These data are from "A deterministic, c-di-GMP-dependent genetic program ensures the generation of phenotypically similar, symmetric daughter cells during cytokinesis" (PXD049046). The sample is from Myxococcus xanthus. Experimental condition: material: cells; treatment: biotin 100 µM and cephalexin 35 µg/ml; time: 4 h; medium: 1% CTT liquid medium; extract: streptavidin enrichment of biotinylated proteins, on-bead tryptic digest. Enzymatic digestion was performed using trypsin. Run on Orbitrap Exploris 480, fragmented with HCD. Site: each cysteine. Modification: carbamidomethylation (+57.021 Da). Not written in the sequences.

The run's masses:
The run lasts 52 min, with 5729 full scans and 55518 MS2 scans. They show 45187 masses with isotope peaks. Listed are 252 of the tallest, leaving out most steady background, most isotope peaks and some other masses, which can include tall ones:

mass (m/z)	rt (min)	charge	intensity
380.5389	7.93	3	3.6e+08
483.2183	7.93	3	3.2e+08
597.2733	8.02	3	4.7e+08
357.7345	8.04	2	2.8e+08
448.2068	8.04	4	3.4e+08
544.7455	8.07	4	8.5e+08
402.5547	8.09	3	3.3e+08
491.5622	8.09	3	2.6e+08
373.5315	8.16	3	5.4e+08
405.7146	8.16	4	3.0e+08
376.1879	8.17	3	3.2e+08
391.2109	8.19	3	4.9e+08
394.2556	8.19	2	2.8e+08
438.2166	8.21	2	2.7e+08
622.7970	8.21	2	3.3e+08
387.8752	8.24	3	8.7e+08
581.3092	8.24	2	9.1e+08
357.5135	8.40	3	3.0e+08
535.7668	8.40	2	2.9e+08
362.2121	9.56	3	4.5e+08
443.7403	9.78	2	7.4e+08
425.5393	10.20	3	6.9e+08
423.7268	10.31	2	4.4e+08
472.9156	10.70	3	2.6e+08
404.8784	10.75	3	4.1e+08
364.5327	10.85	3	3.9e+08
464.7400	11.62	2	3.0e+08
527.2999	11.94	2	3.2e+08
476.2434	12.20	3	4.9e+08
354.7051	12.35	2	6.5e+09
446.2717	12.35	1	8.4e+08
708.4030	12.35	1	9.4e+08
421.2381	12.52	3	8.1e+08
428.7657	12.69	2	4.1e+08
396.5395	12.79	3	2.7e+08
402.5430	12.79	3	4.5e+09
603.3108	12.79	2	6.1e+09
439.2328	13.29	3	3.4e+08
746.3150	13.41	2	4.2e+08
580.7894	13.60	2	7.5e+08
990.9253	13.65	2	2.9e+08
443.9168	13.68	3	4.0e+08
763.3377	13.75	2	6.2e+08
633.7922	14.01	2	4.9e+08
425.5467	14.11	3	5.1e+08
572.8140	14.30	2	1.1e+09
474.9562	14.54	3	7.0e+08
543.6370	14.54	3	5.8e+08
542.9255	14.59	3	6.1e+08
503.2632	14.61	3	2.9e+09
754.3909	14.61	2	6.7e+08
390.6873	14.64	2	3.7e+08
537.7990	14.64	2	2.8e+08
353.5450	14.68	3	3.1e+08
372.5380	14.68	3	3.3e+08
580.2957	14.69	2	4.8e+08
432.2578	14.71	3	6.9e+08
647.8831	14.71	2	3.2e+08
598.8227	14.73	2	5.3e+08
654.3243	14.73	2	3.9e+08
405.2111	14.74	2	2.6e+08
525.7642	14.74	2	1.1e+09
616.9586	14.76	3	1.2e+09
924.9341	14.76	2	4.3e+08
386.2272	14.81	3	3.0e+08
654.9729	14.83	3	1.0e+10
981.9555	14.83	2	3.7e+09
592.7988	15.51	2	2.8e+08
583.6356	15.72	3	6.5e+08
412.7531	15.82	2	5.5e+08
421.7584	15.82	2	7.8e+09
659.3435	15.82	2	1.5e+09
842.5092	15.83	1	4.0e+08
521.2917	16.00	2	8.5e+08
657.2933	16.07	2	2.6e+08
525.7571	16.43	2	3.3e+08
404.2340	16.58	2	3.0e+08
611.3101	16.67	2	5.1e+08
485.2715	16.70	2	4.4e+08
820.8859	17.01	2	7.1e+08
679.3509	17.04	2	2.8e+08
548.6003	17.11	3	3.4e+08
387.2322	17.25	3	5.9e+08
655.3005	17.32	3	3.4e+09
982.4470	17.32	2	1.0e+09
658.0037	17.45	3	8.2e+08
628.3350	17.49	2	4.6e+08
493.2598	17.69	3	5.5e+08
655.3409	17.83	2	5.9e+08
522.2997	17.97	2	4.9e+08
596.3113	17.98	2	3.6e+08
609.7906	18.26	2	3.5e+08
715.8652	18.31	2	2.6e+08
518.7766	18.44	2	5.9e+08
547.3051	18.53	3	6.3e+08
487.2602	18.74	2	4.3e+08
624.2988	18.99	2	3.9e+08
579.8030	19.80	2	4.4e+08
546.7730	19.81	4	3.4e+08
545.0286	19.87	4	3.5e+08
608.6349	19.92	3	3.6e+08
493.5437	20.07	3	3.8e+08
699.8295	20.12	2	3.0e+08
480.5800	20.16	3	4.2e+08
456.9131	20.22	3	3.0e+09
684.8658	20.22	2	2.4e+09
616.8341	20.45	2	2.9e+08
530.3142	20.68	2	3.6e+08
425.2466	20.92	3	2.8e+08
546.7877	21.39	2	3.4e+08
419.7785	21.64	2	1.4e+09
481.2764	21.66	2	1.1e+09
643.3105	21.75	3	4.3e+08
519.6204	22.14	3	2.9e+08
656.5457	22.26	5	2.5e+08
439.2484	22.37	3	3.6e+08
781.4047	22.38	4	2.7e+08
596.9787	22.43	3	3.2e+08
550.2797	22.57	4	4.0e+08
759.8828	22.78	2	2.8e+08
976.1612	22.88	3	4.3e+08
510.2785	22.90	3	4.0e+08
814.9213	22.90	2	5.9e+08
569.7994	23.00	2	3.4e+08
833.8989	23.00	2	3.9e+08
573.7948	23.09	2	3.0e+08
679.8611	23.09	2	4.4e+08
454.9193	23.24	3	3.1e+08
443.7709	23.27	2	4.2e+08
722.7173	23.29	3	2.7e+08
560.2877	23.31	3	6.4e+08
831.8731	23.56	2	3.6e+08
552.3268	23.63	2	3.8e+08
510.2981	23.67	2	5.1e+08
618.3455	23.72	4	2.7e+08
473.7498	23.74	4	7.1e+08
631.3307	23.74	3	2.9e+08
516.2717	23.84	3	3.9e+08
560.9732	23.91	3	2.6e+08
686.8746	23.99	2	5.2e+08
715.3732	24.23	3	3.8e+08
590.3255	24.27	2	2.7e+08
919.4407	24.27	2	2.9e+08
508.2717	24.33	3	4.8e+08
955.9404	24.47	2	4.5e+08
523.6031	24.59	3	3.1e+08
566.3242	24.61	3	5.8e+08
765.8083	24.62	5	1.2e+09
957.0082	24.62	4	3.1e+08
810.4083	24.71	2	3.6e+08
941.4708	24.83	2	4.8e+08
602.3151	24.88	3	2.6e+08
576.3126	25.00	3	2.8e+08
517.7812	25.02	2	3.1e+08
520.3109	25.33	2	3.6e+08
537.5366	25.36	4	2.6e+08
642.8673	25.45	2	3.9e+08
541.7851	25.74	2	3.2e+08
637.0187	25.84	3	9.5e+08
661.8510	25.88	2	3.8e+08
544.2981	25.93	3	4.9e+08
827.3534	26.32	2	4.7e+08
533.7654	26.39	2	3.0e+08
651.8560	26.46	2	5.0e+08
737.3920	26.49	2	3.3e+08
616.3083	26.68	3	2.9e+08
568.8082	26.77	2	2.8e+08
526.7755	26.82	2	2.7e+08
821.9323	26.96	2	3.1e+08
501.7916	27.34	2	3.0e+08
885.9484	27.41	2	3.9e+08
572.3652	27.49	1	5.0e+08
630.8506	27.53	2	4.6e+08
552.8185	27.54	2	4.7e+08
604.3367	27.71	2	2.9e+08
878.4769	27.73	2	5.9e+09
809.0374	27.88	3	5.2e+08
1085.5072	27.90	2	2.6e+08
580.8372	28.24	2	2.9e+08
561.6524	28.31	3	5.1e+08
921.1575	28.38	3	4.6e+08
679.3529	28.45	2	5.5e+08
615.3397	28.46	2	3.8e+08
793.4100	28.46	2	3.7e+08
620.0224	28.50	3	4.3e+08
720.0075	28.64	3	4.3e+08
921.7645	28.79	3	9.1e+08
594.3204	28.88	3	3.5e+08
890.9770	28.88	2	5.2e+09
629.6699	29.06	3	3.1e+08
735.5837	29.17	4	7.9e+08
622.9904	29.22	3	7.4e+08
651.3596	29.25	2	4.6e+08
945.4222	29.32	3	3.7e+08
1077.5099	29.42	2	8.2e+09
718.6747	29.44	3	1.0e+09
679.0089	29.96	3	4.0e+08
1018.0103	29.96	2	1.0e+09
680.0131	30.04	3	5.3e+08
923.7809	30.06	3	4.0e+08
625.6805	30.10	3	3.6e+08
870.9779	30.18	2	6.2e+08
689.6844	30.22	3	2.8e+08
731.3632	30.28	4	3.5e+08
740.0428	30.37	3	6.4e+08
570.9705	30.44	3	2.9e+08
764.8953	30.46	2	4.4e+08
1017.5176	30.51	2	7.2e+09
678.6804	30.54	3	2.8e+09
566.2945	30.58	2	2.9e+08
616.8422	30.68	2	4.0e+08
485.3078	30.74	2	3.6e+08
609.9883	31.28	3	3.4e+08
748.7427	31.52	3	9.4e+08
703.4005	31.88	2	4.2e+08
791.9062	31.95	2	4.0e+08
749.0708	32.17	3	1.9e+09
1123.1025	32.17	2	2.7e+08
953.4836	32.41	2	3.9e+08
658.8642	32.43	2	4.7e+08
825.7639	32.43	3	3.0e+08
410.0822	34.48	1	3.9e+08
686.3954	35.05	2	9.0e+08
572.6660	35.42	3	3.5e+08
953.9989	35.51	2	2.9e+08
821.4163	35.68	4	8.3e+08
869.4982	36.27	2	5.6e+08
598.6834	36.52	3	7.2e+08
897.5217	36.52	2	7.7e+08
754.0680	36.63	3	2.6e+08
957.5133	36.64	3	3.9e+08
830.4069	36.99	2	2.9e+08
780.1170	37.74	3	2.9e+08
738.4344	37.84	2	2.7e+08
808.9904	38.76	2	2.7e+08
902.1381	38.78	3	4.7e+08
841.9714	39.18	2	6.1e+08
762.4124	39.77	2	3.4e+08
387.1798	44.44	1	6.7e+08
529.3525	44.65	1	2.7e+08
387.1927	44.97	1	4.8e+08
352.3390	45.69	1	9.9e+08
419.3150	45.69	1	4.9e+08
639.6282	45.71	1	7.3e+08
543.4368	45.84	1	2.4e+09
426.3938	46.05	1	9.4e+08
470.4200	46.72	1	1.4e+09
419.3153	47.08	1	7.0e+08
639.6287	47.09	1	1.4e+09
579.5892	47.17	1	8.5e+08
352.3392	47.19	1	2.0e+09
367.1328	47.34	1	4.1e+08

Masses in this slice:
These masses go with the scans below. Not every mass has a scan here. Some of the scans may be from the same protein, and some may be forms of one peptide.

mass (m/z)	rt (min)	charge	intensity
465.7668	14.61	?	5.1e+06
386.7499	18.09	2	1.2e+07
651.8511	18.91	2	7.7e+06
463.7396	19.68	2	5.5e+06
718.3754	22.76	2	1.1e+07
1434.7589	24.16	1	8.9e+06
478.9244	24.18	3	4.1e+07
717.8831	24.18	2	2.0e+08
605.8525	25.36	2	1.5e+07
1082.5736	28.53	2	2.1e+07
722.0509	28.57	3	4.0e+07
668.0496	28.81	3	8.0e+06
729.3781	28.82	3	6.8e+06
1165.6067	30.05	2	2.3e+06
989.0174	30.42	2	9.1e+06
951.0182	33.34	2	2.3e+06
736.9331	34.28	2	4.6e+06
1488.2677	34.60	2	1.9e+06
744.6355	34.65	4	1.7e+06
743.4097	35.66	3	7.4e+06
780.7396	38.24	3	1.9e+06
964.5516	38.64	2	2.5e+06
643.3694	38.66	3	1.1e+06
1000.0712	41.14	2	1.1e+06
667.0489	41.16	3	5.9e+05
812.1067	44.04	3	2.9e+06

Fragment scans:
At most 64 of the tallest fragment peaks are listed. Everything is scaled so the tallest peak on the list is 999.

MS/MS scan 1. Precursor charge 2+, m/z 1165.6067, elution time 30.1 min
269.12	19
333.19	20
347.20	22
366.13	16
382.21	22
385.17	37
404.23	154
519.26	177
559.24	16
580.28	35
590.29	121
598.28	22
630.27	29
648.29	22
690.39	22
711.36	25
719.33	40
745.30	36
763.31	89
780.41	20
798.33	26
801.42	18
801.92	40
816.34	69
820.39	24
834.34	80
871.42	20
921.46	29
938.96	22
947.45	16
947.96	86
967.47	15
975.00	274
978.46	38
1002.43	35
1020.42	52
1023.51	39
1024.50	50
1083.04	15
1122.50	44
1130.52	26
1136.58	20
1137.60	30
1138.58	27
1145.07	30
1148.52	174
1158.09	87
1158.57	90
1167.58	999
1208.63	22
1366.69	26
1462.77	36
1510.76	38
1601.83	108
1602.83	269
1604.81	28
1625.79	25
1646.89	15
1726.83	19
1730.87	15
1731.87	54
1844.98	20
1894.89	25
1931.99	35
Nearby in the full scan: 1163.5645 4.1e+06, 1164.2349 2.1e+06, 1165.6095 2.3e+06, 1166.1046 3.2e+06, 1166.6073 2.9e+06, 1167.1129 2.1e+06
Best match: GGATISLEPGGQVELSGSPFVTAR
Chance of being right: 60%
Other contenders: none
Interpreted peaks:
b4-H2O+: 269.12
y3+: 347.20
b5-H2O+: 382.21
y6+: 690.39
b8-H2O+: 711.36
y16++: 801.42
y16+: 1601.83
y17+: 1730.87

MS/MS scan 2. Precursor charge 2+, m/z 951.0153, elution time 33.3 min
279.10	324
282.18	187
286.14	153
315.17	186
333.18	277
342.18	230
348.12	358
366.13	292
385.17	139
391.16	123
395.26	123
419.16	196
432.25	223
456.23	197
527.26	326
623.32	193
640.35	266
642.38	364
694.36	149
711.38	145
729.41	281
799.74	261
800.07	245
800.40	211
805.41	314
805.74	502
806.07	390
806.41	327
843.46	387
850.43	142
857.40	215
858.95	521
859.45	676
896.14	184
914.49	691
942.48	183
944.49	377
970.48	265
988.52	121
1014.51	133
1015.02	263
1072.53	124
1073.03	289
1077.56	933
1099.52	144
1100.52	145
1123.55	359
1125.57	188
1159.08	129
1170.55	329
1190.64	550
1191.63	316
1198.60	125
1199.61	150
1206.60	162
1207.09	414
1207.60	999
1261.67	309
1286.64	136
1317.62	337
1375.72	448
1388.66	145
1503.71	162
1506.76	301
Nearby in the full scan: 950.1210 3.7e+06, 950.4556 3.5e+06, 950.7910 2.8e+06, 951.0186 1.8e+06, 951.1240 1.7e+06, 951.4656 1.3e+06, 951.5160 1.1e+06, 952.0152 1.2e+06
Best match: LAPLMNALYANSPIVEGK
Chance of being right: 99%
Other contenders: none
Interpreted peaks:
b3+: 282.18
internal VEG: 286.14
y3-H2O+: 315.17
y3+: 333.18
internal PLM: 342.18
b4+: 395.26
y4+: 432.25
internal PLMN: 456.23
internal PLMNA: 527.26
b6-NH3+: 623.32
b6+: 640.35
y6+: 642.38
b7-NH3+: 694.36
b7+: 711.38
y7+: 729.41
y8+: 843.46
y16-NH3++: 850.43
y16++: 858.95
y16++ isotope: 859.45
y9+: 914.49
y10+: 1077.56
y11+: 1190.64
y12+: 1261.67
y13+: 1375.72
y14+: 1506.76

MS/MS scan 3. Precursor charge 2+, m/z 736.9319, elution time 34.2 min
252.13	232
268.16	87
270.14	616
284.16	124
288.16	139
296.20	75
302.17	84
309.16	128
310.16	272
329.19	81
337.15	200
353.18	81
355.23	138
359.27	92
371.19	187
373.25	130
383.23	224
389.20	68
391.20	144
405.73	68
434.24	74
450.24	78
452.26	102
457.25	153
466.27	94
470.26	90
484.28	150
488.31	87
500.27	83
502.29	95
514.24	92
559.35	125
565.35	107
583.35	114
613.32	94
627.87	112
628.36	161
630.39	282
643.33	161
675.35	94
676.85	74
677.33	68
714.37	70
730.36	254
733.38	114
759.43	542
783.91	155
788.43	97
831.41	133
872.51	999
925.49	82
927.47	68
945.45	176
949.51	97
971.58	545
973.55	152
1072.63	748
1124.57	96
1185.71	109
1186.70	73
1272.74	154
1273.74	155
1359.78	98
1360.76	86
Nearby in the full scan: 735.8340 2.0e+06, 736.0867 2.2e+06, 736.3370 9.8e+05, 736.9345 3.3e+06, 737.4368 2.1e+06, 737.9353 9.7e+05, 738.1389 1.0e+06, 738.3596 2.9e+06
Best match: LSSLTVLEAAELVK
Chance of being right: 99%
Other contenders: none
Interpreted peaks:
b3-H2O+: 270.14
internal SLT-H2O: 284.16
b3+: 288.16
internal SLT: 302.17
y3+: 359.27
b4-H2O+: 383.23
internal SSLT: 389.20
b5-H2O+: 484.28
y4+: 488.31
b5+: 502.29
y5+: 559.35
b6-H2O+: 583.35
y12-H2O++: 627.87
y12-NH3++: 628.36
y6+: 630.39
y7+: 759.43
y8+: 872.51
y9+: 971.58
y10+: 1072.63
y11+: 1185.71
y12+: 1272.74
y12+ isotope: 1273.74
y13+: 1359.78

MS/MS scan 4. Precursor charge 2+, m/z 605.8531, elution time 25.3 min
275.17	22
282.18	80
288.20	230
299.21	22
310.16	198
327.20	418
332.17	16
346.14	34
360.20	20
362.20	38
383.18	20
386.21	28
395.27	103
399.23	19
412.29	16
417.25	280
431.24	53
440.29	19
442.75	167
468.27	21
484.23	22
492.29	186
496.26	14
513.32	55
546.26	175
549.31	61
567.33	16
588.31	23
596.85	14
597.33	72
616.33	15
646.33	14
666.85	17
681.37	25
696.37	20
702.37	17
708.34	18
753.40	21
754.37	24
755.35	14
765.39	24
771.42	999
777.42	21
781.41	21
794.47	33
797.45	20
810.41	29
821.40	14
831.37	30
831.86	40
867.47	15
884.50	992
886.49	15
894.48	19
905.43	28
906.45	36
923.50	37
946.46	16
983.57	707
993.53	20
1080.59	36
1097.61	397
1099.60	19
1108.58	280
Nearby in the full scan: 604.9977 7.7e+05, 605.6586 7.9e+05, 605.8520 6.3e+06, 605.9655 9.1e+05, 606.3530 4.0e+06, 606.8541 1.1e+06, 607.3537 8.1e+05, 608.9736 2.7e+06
Best match: INVIK[Biotin]EIR
Chance of being right: 90%
Other contenders: none
Interpreted peaks:
y2+: 288.20
a3+: 299.21
b3+: 327.20
y4++: 386.21
y3-H2O+: 399.23
a4+: 412.29
y3+: 417.25
b4+: 440.29
y5++: 442.75
internal IK[Biotin]: 468.27
internal K[Biotin]E: 484.23
y6++: 492.29
y7++: 549.31
internal VIK[Biotin]: 567.33
precursor-H2O++: 596.85
internal NVIK[Biotin]: 681.37
internal VIK[Biotin]E: 696.37
y4-H2O+: 753.40
y4+: 771.42
y5-NH3+: 867.47
y5+: 884.50
b6+: 923.50
y6+: 983.57
y7-NH3+: 1080.59
y7+: 1097.61

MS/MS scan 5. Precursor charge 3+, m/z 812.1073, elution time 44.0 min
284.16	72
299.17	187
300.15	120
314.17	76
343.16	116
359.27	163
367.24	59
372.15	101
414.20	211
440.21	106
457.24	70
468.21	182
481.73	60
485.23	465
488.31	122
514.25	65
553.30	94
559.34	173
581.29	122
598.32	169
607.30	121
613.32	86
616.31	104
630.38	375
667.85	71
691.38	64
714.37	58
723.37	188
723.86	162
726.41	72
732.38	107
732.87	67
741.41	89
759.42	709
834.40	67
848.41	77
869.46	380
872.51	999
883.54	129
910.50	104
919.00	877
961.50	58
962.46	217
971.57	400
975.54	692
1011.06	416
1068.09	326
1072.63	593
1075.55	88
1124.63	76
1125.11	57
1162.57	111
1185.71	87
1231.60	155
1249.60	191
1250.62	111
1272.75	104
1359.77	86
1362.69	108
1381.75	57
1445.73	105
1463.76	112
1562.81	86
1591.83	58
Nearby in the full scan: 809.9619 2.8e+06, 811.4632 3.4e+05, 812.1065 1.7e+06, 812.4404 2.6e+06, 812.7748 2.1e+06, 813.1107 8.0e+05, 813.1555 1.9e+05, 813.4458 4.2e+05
Against scan 3, this peptide measures about 961.45 Da heavier. Recurring here: that scan's y6+, y7+, y8+, y9+, y10+, y11+, y12+ and y13+. Shifted by that mass: scan 3's b3+ to 1249.60 (b12+ here), b5+ to 1463.76 (b14+ here).
Best match: ADLNAIVDQLSSLTVLEAAELVK plus a sodium ion in place of a proton (+21.982 Da), site not determined
Chance of being right: 90%
Other contenders: none
Interpreted peaks:
internal LNA: 299.17
b3+: 300.15
internal LEA: 314.17
internal DLN: 343.16
y3+: 359.27
b4+: 414.20
a5+: 457.24
b5-NH3+: 468.21
b5+: 485.23
y4+: 488.31
y5+: 559.34
b6-NH3+: 581.29
b6+: 598.32
y6+: 630.38
y7-H2O+: 741.41
y7+: 759.42
b8+: 834.40
y16++: 869.46
y8+: 872.51
y17-NH3++: 910.50
y17++: 919.00
b9+: 962.46
y9+: 971.57
y18++: 975.54
y19++: 1011.06
y20++: 1068.09
y10+: 1072.63
b10+: 1075.55
y21++: 1124.63
b11+: 1162.57
y11+: 1185.71
b12-H2O+: 1231.60
b12+: 1249.60
y12+: 1272.75
y13+: 1359.77
b13+: 1362.69
b14-H2O+: 1445.73
b14+: 1463.76
b15+: 1562.81

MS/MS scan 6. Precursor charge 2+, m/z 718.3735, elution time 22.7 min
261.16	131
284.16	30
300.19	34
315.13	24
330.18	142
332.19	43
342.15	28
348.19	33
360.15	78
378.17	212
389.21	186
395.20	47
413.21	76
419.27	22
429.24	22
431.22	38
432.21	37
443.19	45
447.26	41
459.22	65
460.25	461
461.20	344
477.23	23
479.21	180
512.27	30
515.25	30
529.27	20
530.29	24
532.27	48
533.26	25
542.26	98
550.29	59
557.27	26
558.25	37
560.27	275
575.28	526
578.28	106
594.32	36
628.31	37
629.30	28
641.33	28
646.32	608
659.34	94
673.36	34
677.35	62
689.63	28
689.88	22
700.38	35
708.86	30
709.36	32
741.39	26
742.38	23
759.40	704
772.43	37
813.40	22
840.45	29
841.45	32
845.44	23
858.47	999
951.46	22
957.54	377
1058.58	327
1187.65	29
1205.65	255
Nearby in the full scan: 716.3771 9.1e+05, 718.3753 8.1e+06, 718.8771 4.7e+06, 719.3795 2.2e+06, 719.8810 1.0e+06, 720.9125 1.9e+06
Best match: TEFTVVLAN[Deamidated]AGANK
Chance of being right: 99%
Other contenders: none
Interpreted peaks:
y2+: 261.16
internal TVV: 300.19
internal AN[Deamidated]AG: 315.13
internal FTV-H2O: 330.18
y3+: 332.19
internal FTV: 348.19
b3-H2O+: 360.15
b3+: 378.17
y4+: 389.21
internal FTVV: 447.26
y5+: 460.25
b4-H2O+: 461.20
internal EFTV: 477.23
b4+: 479.21
a5+: 550.29
y6-NH3+: 558.25
b5-H2O+: 560.27
y6+: 575.28
b5+: 578.28
y12-H2O++: 594.32
y7+: 646.32
b6-H2O+: 659.34
b6+: 677.35
precursor-H2O++: 709.36
y8+: 759.40
b7-H2O+: 772.43
y9-NH3+: 841.45
y9+: 858.47
y10+: 957.54
y11+: 1058.58
y12-H2O+: 1187.65
y12+: 1205.65

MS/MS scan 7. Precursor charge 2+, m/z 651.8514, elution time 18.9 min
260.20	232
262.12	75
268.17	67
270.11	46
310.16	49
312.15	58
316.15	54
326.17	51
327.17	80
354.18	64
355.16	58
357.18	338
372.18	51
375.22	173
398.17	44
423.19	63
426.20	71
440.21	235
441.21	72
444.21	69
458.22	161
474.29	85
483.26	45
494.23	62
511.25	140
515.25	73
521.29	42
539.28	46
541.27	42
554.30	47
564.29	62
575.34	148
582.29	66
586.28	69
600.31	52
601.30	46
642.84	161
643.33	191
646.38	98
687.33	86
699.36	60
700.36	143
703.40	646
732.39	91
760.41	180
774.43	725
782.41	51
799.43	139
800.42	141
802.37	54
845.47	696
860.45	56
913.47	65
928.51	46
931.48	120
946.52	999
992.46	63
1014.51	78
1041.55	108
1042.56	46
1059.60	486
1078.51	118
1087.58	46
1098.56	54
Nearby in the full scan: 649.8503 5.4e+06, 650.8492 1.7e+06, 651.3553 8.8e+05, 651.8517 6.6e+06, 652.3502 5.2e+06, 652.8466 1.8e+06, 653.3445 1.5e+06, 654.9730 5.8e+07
Best match: DQLTAAGATVDIK
Chance of being right: 99%
Other contenders: none
Interpreted peaks:
y2+: 260.20
internal TVD: 316.15
b3+: 357.18
y3+: 375.22
b4-H2O+: 440.21
b4+: 458.22
y4+: 474.29
b5-H2O+: 511.25
y5+: 575.34
b6-H2O+: 582.29
precursor-NH3++: 643.33
y6+: 646.38
y7+: 703.40
y8+: 774.43
y9+: 845.47
y10-H2O+: 928.51
y10+: 946.52
y11+: 1059.60
Probable co-eluting peptide: QSGVAQSIDELR (2+, m/z 651.84): y6+ 732.39, y7+ 860.45, y8+ 931.48, y10+ 1087.58

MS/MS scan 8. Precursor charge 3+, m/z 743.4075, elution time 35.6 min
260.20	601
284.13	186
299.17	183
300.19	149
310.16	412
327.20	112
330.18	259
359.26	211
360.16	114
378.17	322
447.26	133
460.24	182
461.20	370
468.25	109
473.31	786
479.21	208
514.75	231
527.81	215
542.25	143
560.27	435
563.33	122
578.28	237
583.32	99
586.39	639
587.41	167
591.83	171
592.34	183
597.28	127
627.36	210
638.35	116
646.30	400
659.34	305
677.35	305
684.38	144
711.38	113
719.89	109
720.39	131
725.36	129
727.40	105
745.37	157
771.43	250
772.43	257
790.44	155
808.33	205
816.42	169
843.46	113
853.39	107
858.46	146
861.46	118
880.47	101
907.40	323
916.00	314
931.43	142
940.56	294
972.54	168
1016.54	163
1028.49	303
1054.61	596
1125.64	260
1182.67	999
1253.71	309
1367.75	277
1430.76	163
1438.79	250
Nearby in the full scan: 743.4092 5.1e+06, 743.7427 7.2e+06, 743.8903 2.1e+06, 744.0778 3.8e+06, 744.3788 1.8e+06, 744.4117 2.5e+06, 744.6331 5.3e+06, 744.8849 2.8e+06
Relative to scan 6, this peptide measures about 792.47 Da heavier. Shared peaks include that scan's b3+, b4+, b5+ and b6+. Moved by the same mass: scan 6's y6+ to 1367.75 (y11+ here), y7+ to 1438.79 (y12+ here).
Best match: TEFTVVLANAGANK[Biotin]INVIK
Chance of being right: 90%
Other contenders: none
Interpreted peaks:
y2+: 260.20
internal LAN: 299.17
internal INV: 327.20
y3+: 359.26
b3-H2O+: 360.16
b3+: 378.17
b4-H2O+: 461.20
y4+: 473.31
b4+: 479.21
y7++: 527.81
b5-H2O+: 560.27
y8++: 563.33
b5+: 578.28
y9-NH3++: 583.32
y5+: 586.39
y9++: 591.83
y9++ isotope: 592.34
internal GANK[Biotin]: 597.28
y10++: 627.36
b6-H2O+: 659.34
b6+: 677.35
y11++: 684.38
y12-NH3++: 711.38
y12++: 719.89
y12++ isotope: 720.39
b7-H2O+: 772.43
b7+: 790.44
b8-H2O+: 843.46
b8+: 861.46
y6+: 940.56
y7+: 1054.61
y8+: 1125.64
y9+: 1182.67
y10+: 1253.71
y11+: 1367.75
y12+: 1438.79

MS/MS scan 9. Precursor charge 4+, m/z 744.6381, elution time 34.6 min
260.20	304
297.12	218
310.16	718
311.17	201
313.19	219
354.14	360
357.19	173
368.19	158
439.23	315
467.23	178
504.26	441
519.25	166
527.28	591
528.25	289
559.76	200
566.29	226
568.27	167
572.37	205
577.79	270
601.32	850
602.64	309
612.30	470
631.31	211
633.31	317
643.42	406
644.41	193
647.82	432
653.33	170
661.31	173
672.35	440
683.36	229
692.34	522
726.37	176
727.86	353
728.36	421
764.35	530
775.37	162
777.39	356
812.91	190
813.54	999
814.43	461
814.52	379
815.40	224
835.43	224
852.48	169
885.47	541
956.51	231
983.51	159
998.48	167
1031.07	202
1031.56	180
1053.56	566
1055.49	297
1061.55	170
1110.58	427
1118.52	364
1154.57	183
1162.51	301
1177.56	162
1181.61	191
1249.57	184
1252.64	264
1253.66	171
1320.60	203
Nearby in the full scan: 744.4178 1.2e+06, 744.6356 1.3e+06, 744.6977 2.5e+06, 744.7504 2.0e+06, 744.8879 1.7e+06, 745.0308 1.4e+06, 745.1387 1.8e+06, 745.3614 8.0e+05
Best match: QLESK[Biotin]WGVSAAAVAVAAGPAAAAAPVEEK
Chance of being right: 80%
Other contenders: none
Interpreted peaks:
internal AAAV: 313.19
y4+: 504.26
b7-H2O++: 519.25
y11++: 527.28
b7++: 528.25
b8++: 577.79
y5+: 601.32
b9-H2O++: 612.30
b10-H2O++: 647.82
y6+: 672.35
b11++: 692.34
y7-NH3+: 726.37
b12++: 727.86
b12++ isotope: 728.36
b13++: 777.39
b14++: 812.91
y8+: 814.43
y9+: 885.47
y10+: 956.51
b6+: 998.48
y11+: 1053.56
b7+: 1055.49
y12+: 1110.58
b8+: 1154.57
y13+: 1181.61
y14+: 1252.64

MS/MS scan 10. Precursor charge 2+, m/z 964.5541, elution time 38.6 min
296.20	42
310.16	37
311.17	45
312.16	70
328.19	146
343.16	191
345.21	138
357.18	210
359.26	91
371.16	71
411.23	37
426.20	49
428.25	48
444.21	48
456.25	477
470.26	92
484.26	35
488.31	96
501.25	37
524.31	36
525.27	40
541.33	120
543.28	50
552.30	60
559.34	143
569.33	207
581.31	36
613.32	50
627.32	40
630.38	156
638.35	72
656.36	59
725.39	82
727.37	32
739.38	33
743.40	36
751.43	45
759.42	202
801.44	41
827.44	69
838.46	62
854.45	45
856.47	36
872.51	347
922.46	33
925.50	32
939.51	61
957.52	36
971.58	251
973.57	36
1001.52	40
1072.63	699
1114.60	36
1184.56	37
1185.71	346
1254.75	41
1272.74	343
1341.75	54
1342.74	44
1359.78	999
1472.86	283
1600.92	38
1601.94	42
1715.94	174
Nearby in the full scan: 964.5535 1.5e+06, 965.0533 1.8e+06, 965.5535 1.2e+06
Relative to scan 3, the neutral mass is about 455.24 Da heavier. Shared peaks include that scan's y6+, y7+, y8+, y9+, y10+, y11+, y12+ and y13+. Moved by the same mass: that scan's b3+ to 743.40 (b7+ here), b5+ to 957.52 (b9+ here).
Best match: IVDQLSSLTVLEAAELVK
Chance of being right: 99%
Other contenders: none
Interpreted peaks:
b3+: 328.19
internal VDQ: 343.16
internal DQL: 357.18
y3+: 359.26
a4+: 428.25
internal DQLS: 444.21
b4+: 456.25
y4+: 488.31
y5-H2O+: 541.33
b5-NH3+: 552.30
y5+: 559.34
b5+: 569.33
y6+: 630.38
b6-H2O+: 638.35
b6+: 656.36
b7-H2O+: 725.39
b7+: 743.40
y7+: 759.42
b8-H2O+: 838.46
b8+: 856.47
y8+: 872.51
b9-H2O+: 939.51
b9+: 957.52
y9+: 971.58
y10+: 1072.63
y11+: 1185.71
y12-H2O+: 1254.75
y12+: 1272.74
y13-H2O+: 1341.75
y13-NH3+: 1342.74
y13+: 1359.78
y14+: 1472.86
y15+: 1600.92
y16+: 1715.94

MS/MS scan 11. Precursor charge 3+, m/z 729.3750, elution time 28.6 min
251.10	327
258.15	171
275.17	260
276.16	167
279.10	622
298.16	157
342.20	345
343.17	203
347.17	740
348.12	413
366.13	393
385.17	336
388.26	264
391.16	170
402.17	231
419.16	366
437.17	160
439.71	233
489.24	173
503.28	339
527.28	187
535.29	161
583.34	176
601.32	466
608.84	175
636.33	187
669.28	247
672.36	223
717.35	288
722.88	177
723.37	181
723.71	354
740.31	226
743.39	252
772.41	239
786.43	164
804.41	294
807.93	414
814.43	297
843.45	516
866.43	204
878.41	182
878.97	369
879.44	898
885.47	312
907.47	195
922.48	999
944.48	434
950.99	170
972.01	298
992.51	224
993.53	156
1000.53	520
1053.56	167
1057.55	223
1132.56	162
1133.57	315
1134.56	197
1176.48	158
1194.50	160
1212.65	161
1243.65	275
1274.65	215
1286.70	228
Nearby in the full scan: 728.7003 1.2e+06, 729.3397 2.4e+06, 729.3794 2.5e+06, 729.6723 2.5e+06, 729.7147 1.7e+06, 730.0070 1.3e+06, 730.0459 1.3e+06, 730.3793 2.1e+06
Best match: no confident match

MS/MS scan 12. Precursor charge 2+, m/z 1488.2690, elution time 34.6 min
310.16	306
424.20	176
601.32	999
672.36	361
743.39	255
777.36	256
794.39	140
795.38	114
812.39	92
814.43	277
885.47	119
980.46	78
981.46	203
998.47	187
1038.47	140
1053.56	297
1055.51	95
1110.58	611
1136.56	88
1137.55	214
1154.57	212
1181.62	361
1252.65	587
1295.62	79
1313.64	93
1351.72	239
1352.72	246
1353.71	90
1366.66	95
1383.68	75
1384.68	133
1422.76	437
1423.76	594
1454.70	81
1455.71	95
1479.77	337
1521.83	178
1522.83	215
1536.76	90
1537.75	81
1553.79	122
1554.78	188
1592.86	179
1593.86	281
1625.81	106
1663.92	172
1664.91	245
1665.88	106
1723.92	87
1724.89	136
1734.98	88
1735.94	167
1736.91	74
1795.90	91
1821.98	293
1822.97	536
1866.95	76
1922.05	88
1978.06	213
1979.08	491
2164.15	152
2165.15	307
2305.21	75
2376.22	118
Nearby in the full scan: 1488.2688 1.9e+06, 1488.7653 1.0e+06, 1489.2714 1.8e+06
Best match: QLESK[Biotin]WGVSAAAVAVAAGPAAAAAPVEEK
Chance of being right: 90%
Other contenders: none
Interpreted peaks:
y5+: 601.32
y6+: 672.36
y7+: 743.39
b5-H2O+: 794.39
b5+: 812.39
y8+: 814.43
y9+: 885.47
b6-H2O+: 980.46
b6-NH3+: 981.46
b6+: 998.47
b7-NH3+: 1038.47
y11+: 1053.56
y12+: 1110.58
b8-H2O+: 1136.56
b8-NH3+: 1137.55
b8+: 1154.57
y13+: 1181.62
y14+: 1252.65
y15+: 1351.72
y15+ isotope: 1352.72
b11+: 1383.68
y16+: 1422.76
y16+ isotope: 1423.76
b12+: 1454.70
b12+ isotope: 1455.71
y17+: 1521.83
y17+ isotope: 1522.83
b13-NH3+: 1536.76
b13+: 1553.79
b13+ isotope: 1554.78
y18+: 1592.86
y18+ isotope: 1593.86
y21+: 1821.98
y23+: 1978.06
y23+ isotope: 1979.08
y24+: 2164.15
y24+ isotope: 2165.15

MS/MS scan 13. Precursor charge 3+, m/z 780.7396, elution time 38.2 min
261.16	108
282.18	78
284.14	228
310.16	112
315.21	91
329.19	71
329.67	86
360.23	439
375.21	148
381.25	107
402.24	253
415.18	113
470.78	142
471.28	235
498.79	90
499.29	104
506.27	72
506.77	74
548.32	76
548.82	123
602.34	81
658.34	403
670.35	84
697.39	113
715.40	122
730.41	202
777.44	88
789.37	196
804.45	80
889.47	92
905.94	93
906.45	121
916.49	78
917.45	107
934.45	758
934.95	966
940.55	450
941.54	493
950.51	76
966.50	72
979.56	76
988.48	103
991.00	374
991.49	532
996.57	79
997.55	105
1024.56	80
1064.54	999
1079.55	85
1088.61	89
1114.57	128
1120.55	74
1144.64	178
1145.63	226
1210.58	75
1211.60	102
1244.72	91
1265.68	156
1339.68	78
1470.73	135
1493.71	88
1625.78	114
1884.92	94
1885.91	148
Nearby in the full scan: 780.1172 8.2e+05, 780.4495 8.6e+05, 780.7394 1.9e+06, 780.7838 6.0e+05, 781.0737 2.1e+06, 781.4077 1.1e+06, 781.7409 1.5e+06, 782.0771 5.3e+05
Best match: LVFLGYRPFGTTAQMPWMPK
Chance of being right: 90%
Other contenders: none
Interpreted peaks:
y5++: 329.67
b3+: 360.23
y3+: 375.21
internal MPW: 415.18
y5+: 658.34
y6+: 789.37
y15++: 905.94
y15++ isotope: 906.45
y7+: 917.45
y16++: 934.45
y16++ isotope: 934.95
y8+: 988.48
y17++: 991.00
y17++ isotope: 991.49
y18++: 1064.54
Probable co-eluting peptide: VLAGSSTVPIAVVGFPLGASLPSAK (3+, m/z 780.12): y4+ 402.24, b8+ 715.40, y10+ 940.55, b11+ 996.57, y12+ 1144.64

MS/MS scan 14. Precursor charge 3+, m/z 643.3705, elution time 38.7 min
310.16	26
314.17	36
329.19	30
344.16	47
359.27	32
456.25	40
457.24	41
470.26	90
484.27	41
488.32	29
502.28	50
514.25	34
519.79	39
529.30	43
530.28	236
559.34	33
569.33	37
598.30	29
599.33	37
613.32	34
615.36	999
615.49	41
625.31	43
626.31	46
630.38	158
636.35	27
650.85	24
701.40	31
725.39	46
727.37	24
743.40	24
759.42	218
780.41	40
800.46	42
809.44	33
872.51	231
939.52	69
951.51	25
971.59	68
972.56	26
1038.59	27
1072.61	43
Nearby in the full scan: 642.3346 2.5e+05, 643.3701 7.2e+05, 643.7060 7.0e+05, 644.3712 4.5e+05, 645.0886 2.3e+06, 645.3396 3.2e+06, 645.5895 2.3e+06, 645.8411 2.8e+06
The same neutral mass as scan 10, at another charge and at about the same time. Shared peaks include that scan's y3+, y4+, y5+, y6+, y7+, y8+, y9+ and y10+.
Best match: IVDQLSSLTVLEAAELVK
Chance of being right: 99%
Other contenders: none
Interpreted peaks:
internal LEA: 314.17
internal QLS: 329.19
y3+: 359.27
b4+: 456.25
y4+: 488.32
y5+: 559.34
b5+: 569.33
y6+: 630.38
b7-H2O+: 725.39
b7+: 743.40
y7+: 759.42
y8+: 872.51
b9-H2O+: 939.52
y9+: 971.59
b10-H2O+: 1038.59
y10+: 1072.61

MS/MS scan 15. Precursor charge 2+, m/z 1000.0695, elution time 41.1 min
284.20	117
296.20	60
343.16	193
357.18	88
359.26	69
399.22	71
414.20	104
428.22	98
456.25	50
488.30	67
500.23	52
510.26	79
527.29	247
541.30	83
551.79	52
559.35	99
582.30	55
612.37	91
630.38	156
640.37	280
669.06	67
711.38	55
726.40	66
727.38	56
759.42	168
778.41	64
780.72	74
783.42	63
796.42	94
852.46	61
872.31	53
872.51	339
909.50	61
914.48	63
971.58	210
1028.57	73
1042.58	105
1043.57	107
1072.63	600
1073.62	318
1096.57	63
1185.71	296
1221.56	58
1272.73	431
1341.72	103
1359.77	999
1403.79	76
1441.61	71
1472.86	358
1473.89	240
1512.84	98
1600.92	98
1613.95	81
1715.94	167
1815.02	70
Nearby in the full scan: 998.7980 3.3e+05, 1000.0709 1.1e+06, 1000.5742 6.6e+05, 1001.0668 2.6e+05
Against scan 10, the neutral mass is about 71.03 Da heavier. The peaks in common include that scan's y9+, y10+, y11+, y12+, y13+, y14+, y15+ and y16+. Moved by the same mass: scan 10's b3+ to 399.22 (b4+ here), b4+ to 527.29 (b5+ here), b5+ to 640.37 (b6+ here), b9+ to 1028.57 (b10+ here).
Best match: AIVDQLSSLTVLEAAELVK
Chance of being right: 99%
Other contenders: none
Interpreted peaks:
b3+: 284.20
internal VDQ: 343.16
y3+: 359.26
b4+: 399.22
internal IVDQ: 456.25
y4+: 488.30
b5-NH3+: 510.26
b5+: 527.29
y5+: 559.35
y6-H2O+: 612.37
y6+: 630.38
b6+: 640.37
y7+: 759.42
b8-H2O+: 796.42
y8+: 872.51
b9-H2O+: 909.50
y9+: 971.58
b10+: 1028.57
y10+: 1072.63
y11+: 1185.71
y12+: 1272.73
y13+: 1359.77
y14+: 1472.86
y15+: 1600.92
y16+: 1715.94
y17+: 1815.02

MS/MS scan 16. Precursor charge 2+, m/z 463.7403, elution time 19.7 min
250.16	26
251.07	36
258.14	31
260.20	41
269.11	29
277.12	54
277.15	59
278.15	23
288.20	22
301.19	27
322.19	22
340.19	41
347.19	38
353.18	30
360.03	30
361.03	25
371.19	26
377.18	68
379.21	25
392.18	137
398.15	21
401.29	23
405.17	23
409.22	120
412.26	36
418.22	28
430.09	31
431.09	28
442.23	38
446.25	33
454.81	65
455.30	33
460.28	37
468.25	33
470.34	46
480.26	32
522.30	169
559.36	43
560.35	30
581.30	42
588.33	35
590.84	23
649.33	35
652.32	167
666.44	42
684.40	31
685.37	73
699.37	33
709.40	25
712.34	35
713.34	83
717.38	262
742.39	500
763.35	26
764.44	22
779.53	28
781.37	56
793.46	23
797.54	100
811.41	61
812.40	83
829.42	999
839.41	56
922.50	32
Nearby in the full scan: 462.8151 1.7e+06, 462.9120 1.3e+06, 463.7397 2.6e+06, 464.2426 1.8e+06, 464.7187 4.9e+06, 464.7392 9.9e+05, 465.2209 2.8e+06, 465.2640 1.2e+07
Best match: PSGYLSFR
Chance of being right: 99%
Other contenders: none
Interpreted peaks:
internal YL: 277.15
y2+: 322.19
a4+: 377.18
b4+: 405.17
y3+: 409.22
y4+: 522.30
y5+: 685.37
y6+: 742.39
y7-H2O+: 811.41
y7-NH3+: 812.40
y7+: 829.42

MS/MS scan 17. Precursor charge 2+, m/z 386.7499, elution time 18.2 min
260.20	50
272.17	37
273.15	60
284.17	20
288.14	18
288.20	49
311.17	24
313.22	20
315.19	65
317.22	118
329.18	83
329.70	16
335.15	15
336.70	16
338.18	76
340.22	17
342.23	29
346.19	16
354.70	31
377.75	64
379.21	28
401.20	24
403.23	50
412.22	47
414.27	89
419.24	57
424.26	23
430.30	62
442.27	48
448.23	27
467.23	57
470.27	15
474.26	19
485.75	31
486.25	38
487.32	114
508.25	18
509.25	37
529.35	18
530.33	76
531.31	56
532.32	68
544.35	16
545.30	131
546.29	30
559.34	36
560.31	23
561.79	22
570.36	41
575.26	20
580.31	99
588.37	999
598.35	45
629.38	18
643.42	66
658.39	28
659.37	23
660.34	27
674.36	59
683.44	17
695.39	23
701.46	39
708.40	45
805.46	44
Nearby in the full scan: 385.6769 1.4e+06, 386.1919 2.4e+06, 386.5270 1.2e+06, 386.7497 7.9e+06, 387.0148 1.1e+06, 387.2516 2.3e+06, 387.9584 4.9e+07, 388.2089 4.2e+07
Best match: AITGLGLK
Chance of being right: 99%
Other contenders: none
Interpreted peaks:
y2+: 260.20
y3+: 317.22
internal TGLG: 329.18
y7-H2O++: 342.23
precursor-H2O++: 377.75
y4+: 430.30
y5+: 487.32
y6-H2O+: 570.36
y6+: 588.37
y7+: 701.46

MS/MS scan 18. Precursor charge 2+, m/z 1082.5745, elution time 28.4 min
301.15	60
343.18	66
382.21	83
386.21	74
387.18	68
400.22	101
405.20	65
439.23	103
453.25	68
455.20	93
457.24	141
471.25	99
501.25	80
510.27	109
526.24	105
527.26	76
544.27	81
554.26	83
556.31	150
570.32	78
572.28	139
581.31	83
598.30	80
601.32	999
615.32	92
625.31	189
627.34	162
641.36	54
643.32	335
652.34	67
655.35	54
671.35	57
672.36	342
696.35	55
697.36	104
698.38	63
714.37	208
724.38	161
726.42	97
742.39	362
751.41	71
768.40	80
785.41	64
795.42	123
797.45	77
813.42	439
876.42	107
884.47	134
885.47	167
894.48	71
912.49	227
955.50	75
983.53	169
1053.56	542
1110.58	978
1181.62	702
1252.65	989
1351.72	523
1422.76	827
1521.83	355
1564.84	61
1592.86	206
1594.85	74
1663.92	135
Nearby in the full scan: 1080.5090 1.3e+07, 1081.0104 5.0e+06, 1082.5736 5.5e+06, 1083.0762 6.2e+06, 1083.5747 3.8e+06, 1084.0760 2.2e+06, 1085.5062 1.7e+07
Relative to scan 12, the neutral mass is about 811.39 Da lighter. Recurring here: scan 12's y11+, y12+, y13+, y14+, y15+, y16+, y17+ and y18+. Moved by the same mass: scan 12's b8+ to 343.18 (b3+ here), b11+ to 572.28 (b6+ here), b12+ to 643.32 (b7+ here), b13+ to 742.39 (b8+ here).
Best match: WGVSAAAVAVAAGPAAAAAPVEEK
Chance of being right: 99%
Other contenders: none
Interpreted peaks:
internal SAAA: 301.15
b3+: 343.18
internal PAAAA: 382.21
y3+: 405.20
internal PAAAAA: 453.25
b5+: 501.25
b6+: 572.28
y5+: 601.32
a7+: 615.32
b7-H2O+: 625.31
b7+: 643.32
y6+: 672.36
b8-H2O+: 724.38
b8+: 742.39
b9-H2O+: 795.42
b9+: 813.42
y9+: 885.47
b10-H2O+: 894.48
b10+: 912.49
b11+: 983.53
y11+: 1053.56
y12+: 1110.58
y13+: 1181.62
y14+: 1252.65
y15+: 1351.72
y16+: 1422.76
y17+: 1521.83
y18+: 1592.86

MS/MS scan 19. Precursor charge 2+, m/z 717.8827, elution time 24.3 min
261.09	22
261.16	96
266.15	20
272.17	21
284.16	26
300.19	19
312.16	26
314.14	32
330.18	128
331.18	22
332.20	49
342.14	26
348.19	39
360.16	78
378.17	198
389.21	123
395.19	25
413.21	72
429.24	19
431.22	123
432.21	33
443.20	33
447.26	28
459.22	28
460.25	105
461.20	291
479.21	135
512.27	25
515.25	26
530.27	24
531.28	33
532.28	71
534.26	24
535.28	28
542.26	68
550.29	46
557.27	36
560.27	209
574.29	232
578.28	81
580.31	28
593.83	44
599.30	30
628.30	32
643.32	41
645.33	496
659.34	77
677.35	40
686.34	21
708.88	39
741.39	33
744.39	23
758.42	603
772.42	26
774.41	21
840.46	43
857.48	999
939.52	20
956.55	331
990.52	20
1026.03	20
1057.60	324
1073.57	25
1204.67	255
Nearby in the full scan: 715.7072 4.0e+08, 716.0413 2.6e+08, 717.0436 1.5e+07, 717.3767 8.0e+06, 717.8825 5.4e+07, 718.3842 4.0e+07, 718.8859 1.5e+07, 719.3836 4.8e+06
Relative to scan 6, this peptide measures about 0.98 Da lighter. Recurring here: scan 6's b3+, b4+, b5+, b6+, y2+, y3+, y4+ and y5+. Moved by the same mass: that scan's y6+ to 574.29, y7+ to 645.33, y8+ to 758.42, y9+ to 857.48, y10+ to 956.55.
Best match: TEFTVVLANAGANK
Chance of being right: 99%
Other contenders: none
Interpreted peaks:
y2+: 261.16
internal TVV: 300.19
internal ANAG: 314.14
internal FTV-H2O: 330.18
y3+: 332.20
internal FTV: 348.19
b3-H2O+: 360.16
b3+: 378.17
y4+: 389.21
y9++: 429.24
y5+: 460.25
b4-H2O+: 461.20
b4+: 479.21
a5+: 550.29
y6-NH3+: 557.27
b5-H2O+: 560.27
y6+: 574.29
b5+: 578.28
y12-H2O++: 593.83
y7-NH3+: 628.30
y7+: 645.33
b6-H2O+: 659.34
b6+: 677.35
precursor-H2O++: 708.88
y8-NH3+: 741.39
y8+: 758.42
b7-H2O+: 772.42
y9-NH3+: 840.46
y9+: 857.48
y10-NH3+: 939.52
y10+: 956.55
y11+: 1057.60
y12+: 1204.67

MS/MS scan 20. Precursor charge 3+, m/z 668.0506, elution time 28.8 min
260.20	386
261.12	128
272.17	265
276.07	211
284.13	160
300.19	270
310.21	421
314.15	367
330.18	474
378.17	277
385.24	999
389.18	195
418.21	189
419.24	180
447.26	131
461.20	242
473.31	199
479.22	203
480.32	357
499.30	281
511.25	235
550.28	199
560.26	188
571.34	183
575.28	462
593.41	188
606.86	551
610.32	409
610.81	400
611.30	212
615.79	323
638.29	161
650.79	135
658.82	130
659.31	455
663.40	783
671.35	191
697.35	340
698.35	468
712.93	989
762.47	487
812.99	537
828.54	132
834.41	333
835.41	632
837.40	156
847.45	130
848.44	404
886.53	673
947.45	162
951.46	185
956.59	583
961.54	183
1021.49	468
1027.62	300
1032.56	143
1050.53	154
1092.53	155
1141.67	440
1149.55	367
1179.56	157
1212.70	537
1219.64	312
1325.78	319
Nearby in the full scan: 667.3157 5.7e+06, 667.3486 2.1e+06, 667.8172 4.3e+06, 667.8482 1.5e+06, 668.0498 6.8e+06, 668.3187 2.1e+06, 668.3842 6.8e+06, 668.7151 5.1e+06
Relative to scan 8, this peptide measures about 226.07 Da lighter. Shared peaks include scan 8's b3+, b4+, y2+ and y4+. Shifted by that mass, divided by the ion's charge: that scan's y7+ to 828.54, y9+ to 956.59, y10+ to 1027.62, y11+ to 1141.67, y11++ to 571.34.
Best match: TEFTVVLANAGANKINVIK
Chance of being right: 99%
Other contenders: none
Interpreted peaks:
y2+: 260.20
internal TVV: 300.19
internal ANAG: 314.15
b3+: 378.17
internal FTVV: 447.26
b4-H2O+: 461.20
y4+: 473.31
b4+: 479.22
b5-H2O+: 560.26
y11++: 571.34
y12++: 606.86
y13++: 663.40
y14++: 712.93
y15++: 762.47
y16++: 812.99
y7+: 828.54
y17++: 886.53
y9+: 956.59
y10+: 1027.62
y11+: 1141.67
y12+: 1212.70
y13+: 1325.78

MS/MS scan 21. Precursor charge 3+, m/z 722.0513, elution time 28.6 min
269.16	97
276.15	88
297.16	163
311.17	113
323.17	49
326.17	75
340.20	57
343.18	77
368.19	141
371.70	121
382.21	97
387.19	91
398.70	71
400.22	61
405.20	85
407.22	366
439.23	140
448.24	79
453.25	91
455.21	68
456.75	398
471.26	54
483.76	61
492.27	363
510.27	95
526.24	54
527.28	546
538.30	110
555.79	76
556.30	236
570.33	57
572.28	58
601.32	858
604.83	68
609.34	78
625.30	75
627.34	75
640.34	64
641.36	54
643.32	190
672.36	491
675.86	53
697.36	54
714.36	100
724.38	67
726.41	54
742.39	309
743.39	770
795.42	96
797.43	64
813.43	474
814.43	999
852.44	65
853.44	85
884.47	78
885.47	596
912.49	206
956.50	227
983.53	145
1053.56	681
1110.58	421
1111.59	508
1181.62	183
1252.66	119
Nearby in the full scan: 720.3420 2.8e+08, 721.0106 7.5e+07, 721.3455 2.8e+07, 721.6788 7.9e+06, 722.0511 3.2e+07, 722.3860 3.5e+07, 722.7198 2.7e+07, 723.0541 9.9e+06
Same neutral mass as scan 18, in a different charge state and at about the same time. Shared peaks include scan 18's y3+, y5+, y6+, y9+, y11+, y12+, y13+ and y14+.
Best match: WGVSAAAVAVAAGPAAAAAPVEEK
Chance of being right: 99%
Other contenders: none
Interpreted peaks:
y2+: 276.15
internal AAGP: 297.16
internal PAAA: 311.17
internal PVE: 326.17
b3+: 343.18
internal PAAAA: 382.21
y3-H2O+: 387.19
y3+: 405.20
internal PAAAAA: 453.25
y11++: 527.28
y12++: 555.79
b6+: 572.28
y5+: 601.32
b7-H2O+: 625.30
b7+: 643.32
y6+: 672.36
b8-H2O+: 724.38
b8+: 742.39
y7+: 743.39
b9-H2O+: 795.42
b9+: 813.43
y8+: 814.43
y9+: 885.47
b10+: 912.49
y10+: 956.50
b11+: 983.53
y11+: 1053.56
y12+: 1110.58
b13+: 1111.59
y13+: 1181.62
y14+: 1252.66

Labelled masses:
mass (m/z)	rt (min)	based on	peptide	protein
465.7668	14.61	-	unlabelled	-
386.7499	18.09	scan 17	AITGLGLK	rplL
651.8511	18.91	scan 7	DQLTAAGATVDIK	rplL
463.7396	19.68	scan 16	PSGYLSFR	Glutamate--cysteine ligase (Q1D080)
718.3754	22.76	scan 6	TEFTVVLAN[Deamidated]AGANK	rplL
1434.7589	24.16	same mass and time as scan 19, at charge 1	TEFTVVLANAGANK	rplL
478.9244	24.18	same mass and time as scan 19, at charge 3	TEFTVVLANAGANK	rplL
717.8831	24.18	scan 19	TEFTVVLANAGANK	rplL
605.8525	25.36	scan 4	INVIK[Biotin]EIR	rplL
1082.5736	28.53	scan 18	WGVSAAAVAVAAGPAAAAAPVEEK	rplL
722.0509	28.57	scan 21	WGVSAAAVAVAAGPAAAAAPVEEK	rplL
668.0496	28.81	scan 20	TEFTVVLANAGANKINVIK	rplL
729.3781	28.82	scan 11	unlabelled	-
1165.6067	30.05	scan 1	GGATISLEPGGQVELSGSPFVTAR (uncertain)	Glutamate--cysteine ligase (Q1D080), if the peptide is right
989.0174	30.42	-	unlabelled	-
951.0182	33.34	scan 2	LAPLMNALYANSPIVEGK	Glutamate--cysteine ligase (Q1D080)
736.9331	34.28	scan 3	LSSLTVLEAAELVK	rplL
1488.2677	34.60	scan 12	QLESK[Biotin]WGVSAAAVAVAAGPAAAAAPVEEK	rplL
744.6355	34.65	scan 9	QLESK[Biotin]WGVSAAAVAVAAGPAAAAAPVEEK (uncertain)	rplL, if the peptide is right
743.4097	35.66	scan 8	TEFTVVLANAGANK[Biotin]INVIK	rplL
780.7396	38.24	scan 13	LVFLGYRPFGTTAQMPWMPK	Glutamate--cysteine ligase (Q1D080)
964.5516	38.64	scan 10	IVDQLSSLTVLEAAELVK	rplL
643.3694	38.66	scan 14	IVDQLSSLTVLEAAELVK	rplL
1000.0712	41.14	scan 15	AIVDQLSSLTVLEAAELVK	rplL
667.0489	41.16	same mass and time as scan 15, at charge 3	AIVDQLSSLTVLEAAELVK	rplL
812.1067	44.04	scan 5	ADLNAIVDQLSSLTVLEAAELVK and a sodium ion in place of a proton (+21.982 Da), position not fixed by the fragments	rplL

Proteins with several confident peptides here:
- Scans 2, 13 and 16: 3 peptides of Glutamate--cysteine ligase (MXAN_5806, Q1D080). These scans cover residues 136-155 and 204-229 of its 445 residues. Scan 1 may belong here too.
- Scans 3, 4, 5, 6, 7, 8, 10, 12, 14, 15, 17, 18, 19, 20 and 21: 11 peptides of Large ribosomal subunit protein bL12 (rplL, Q1D7U4). These scans cover residues 2-83 and 110-122 of its 122 residues. Scan 9 may belong here too.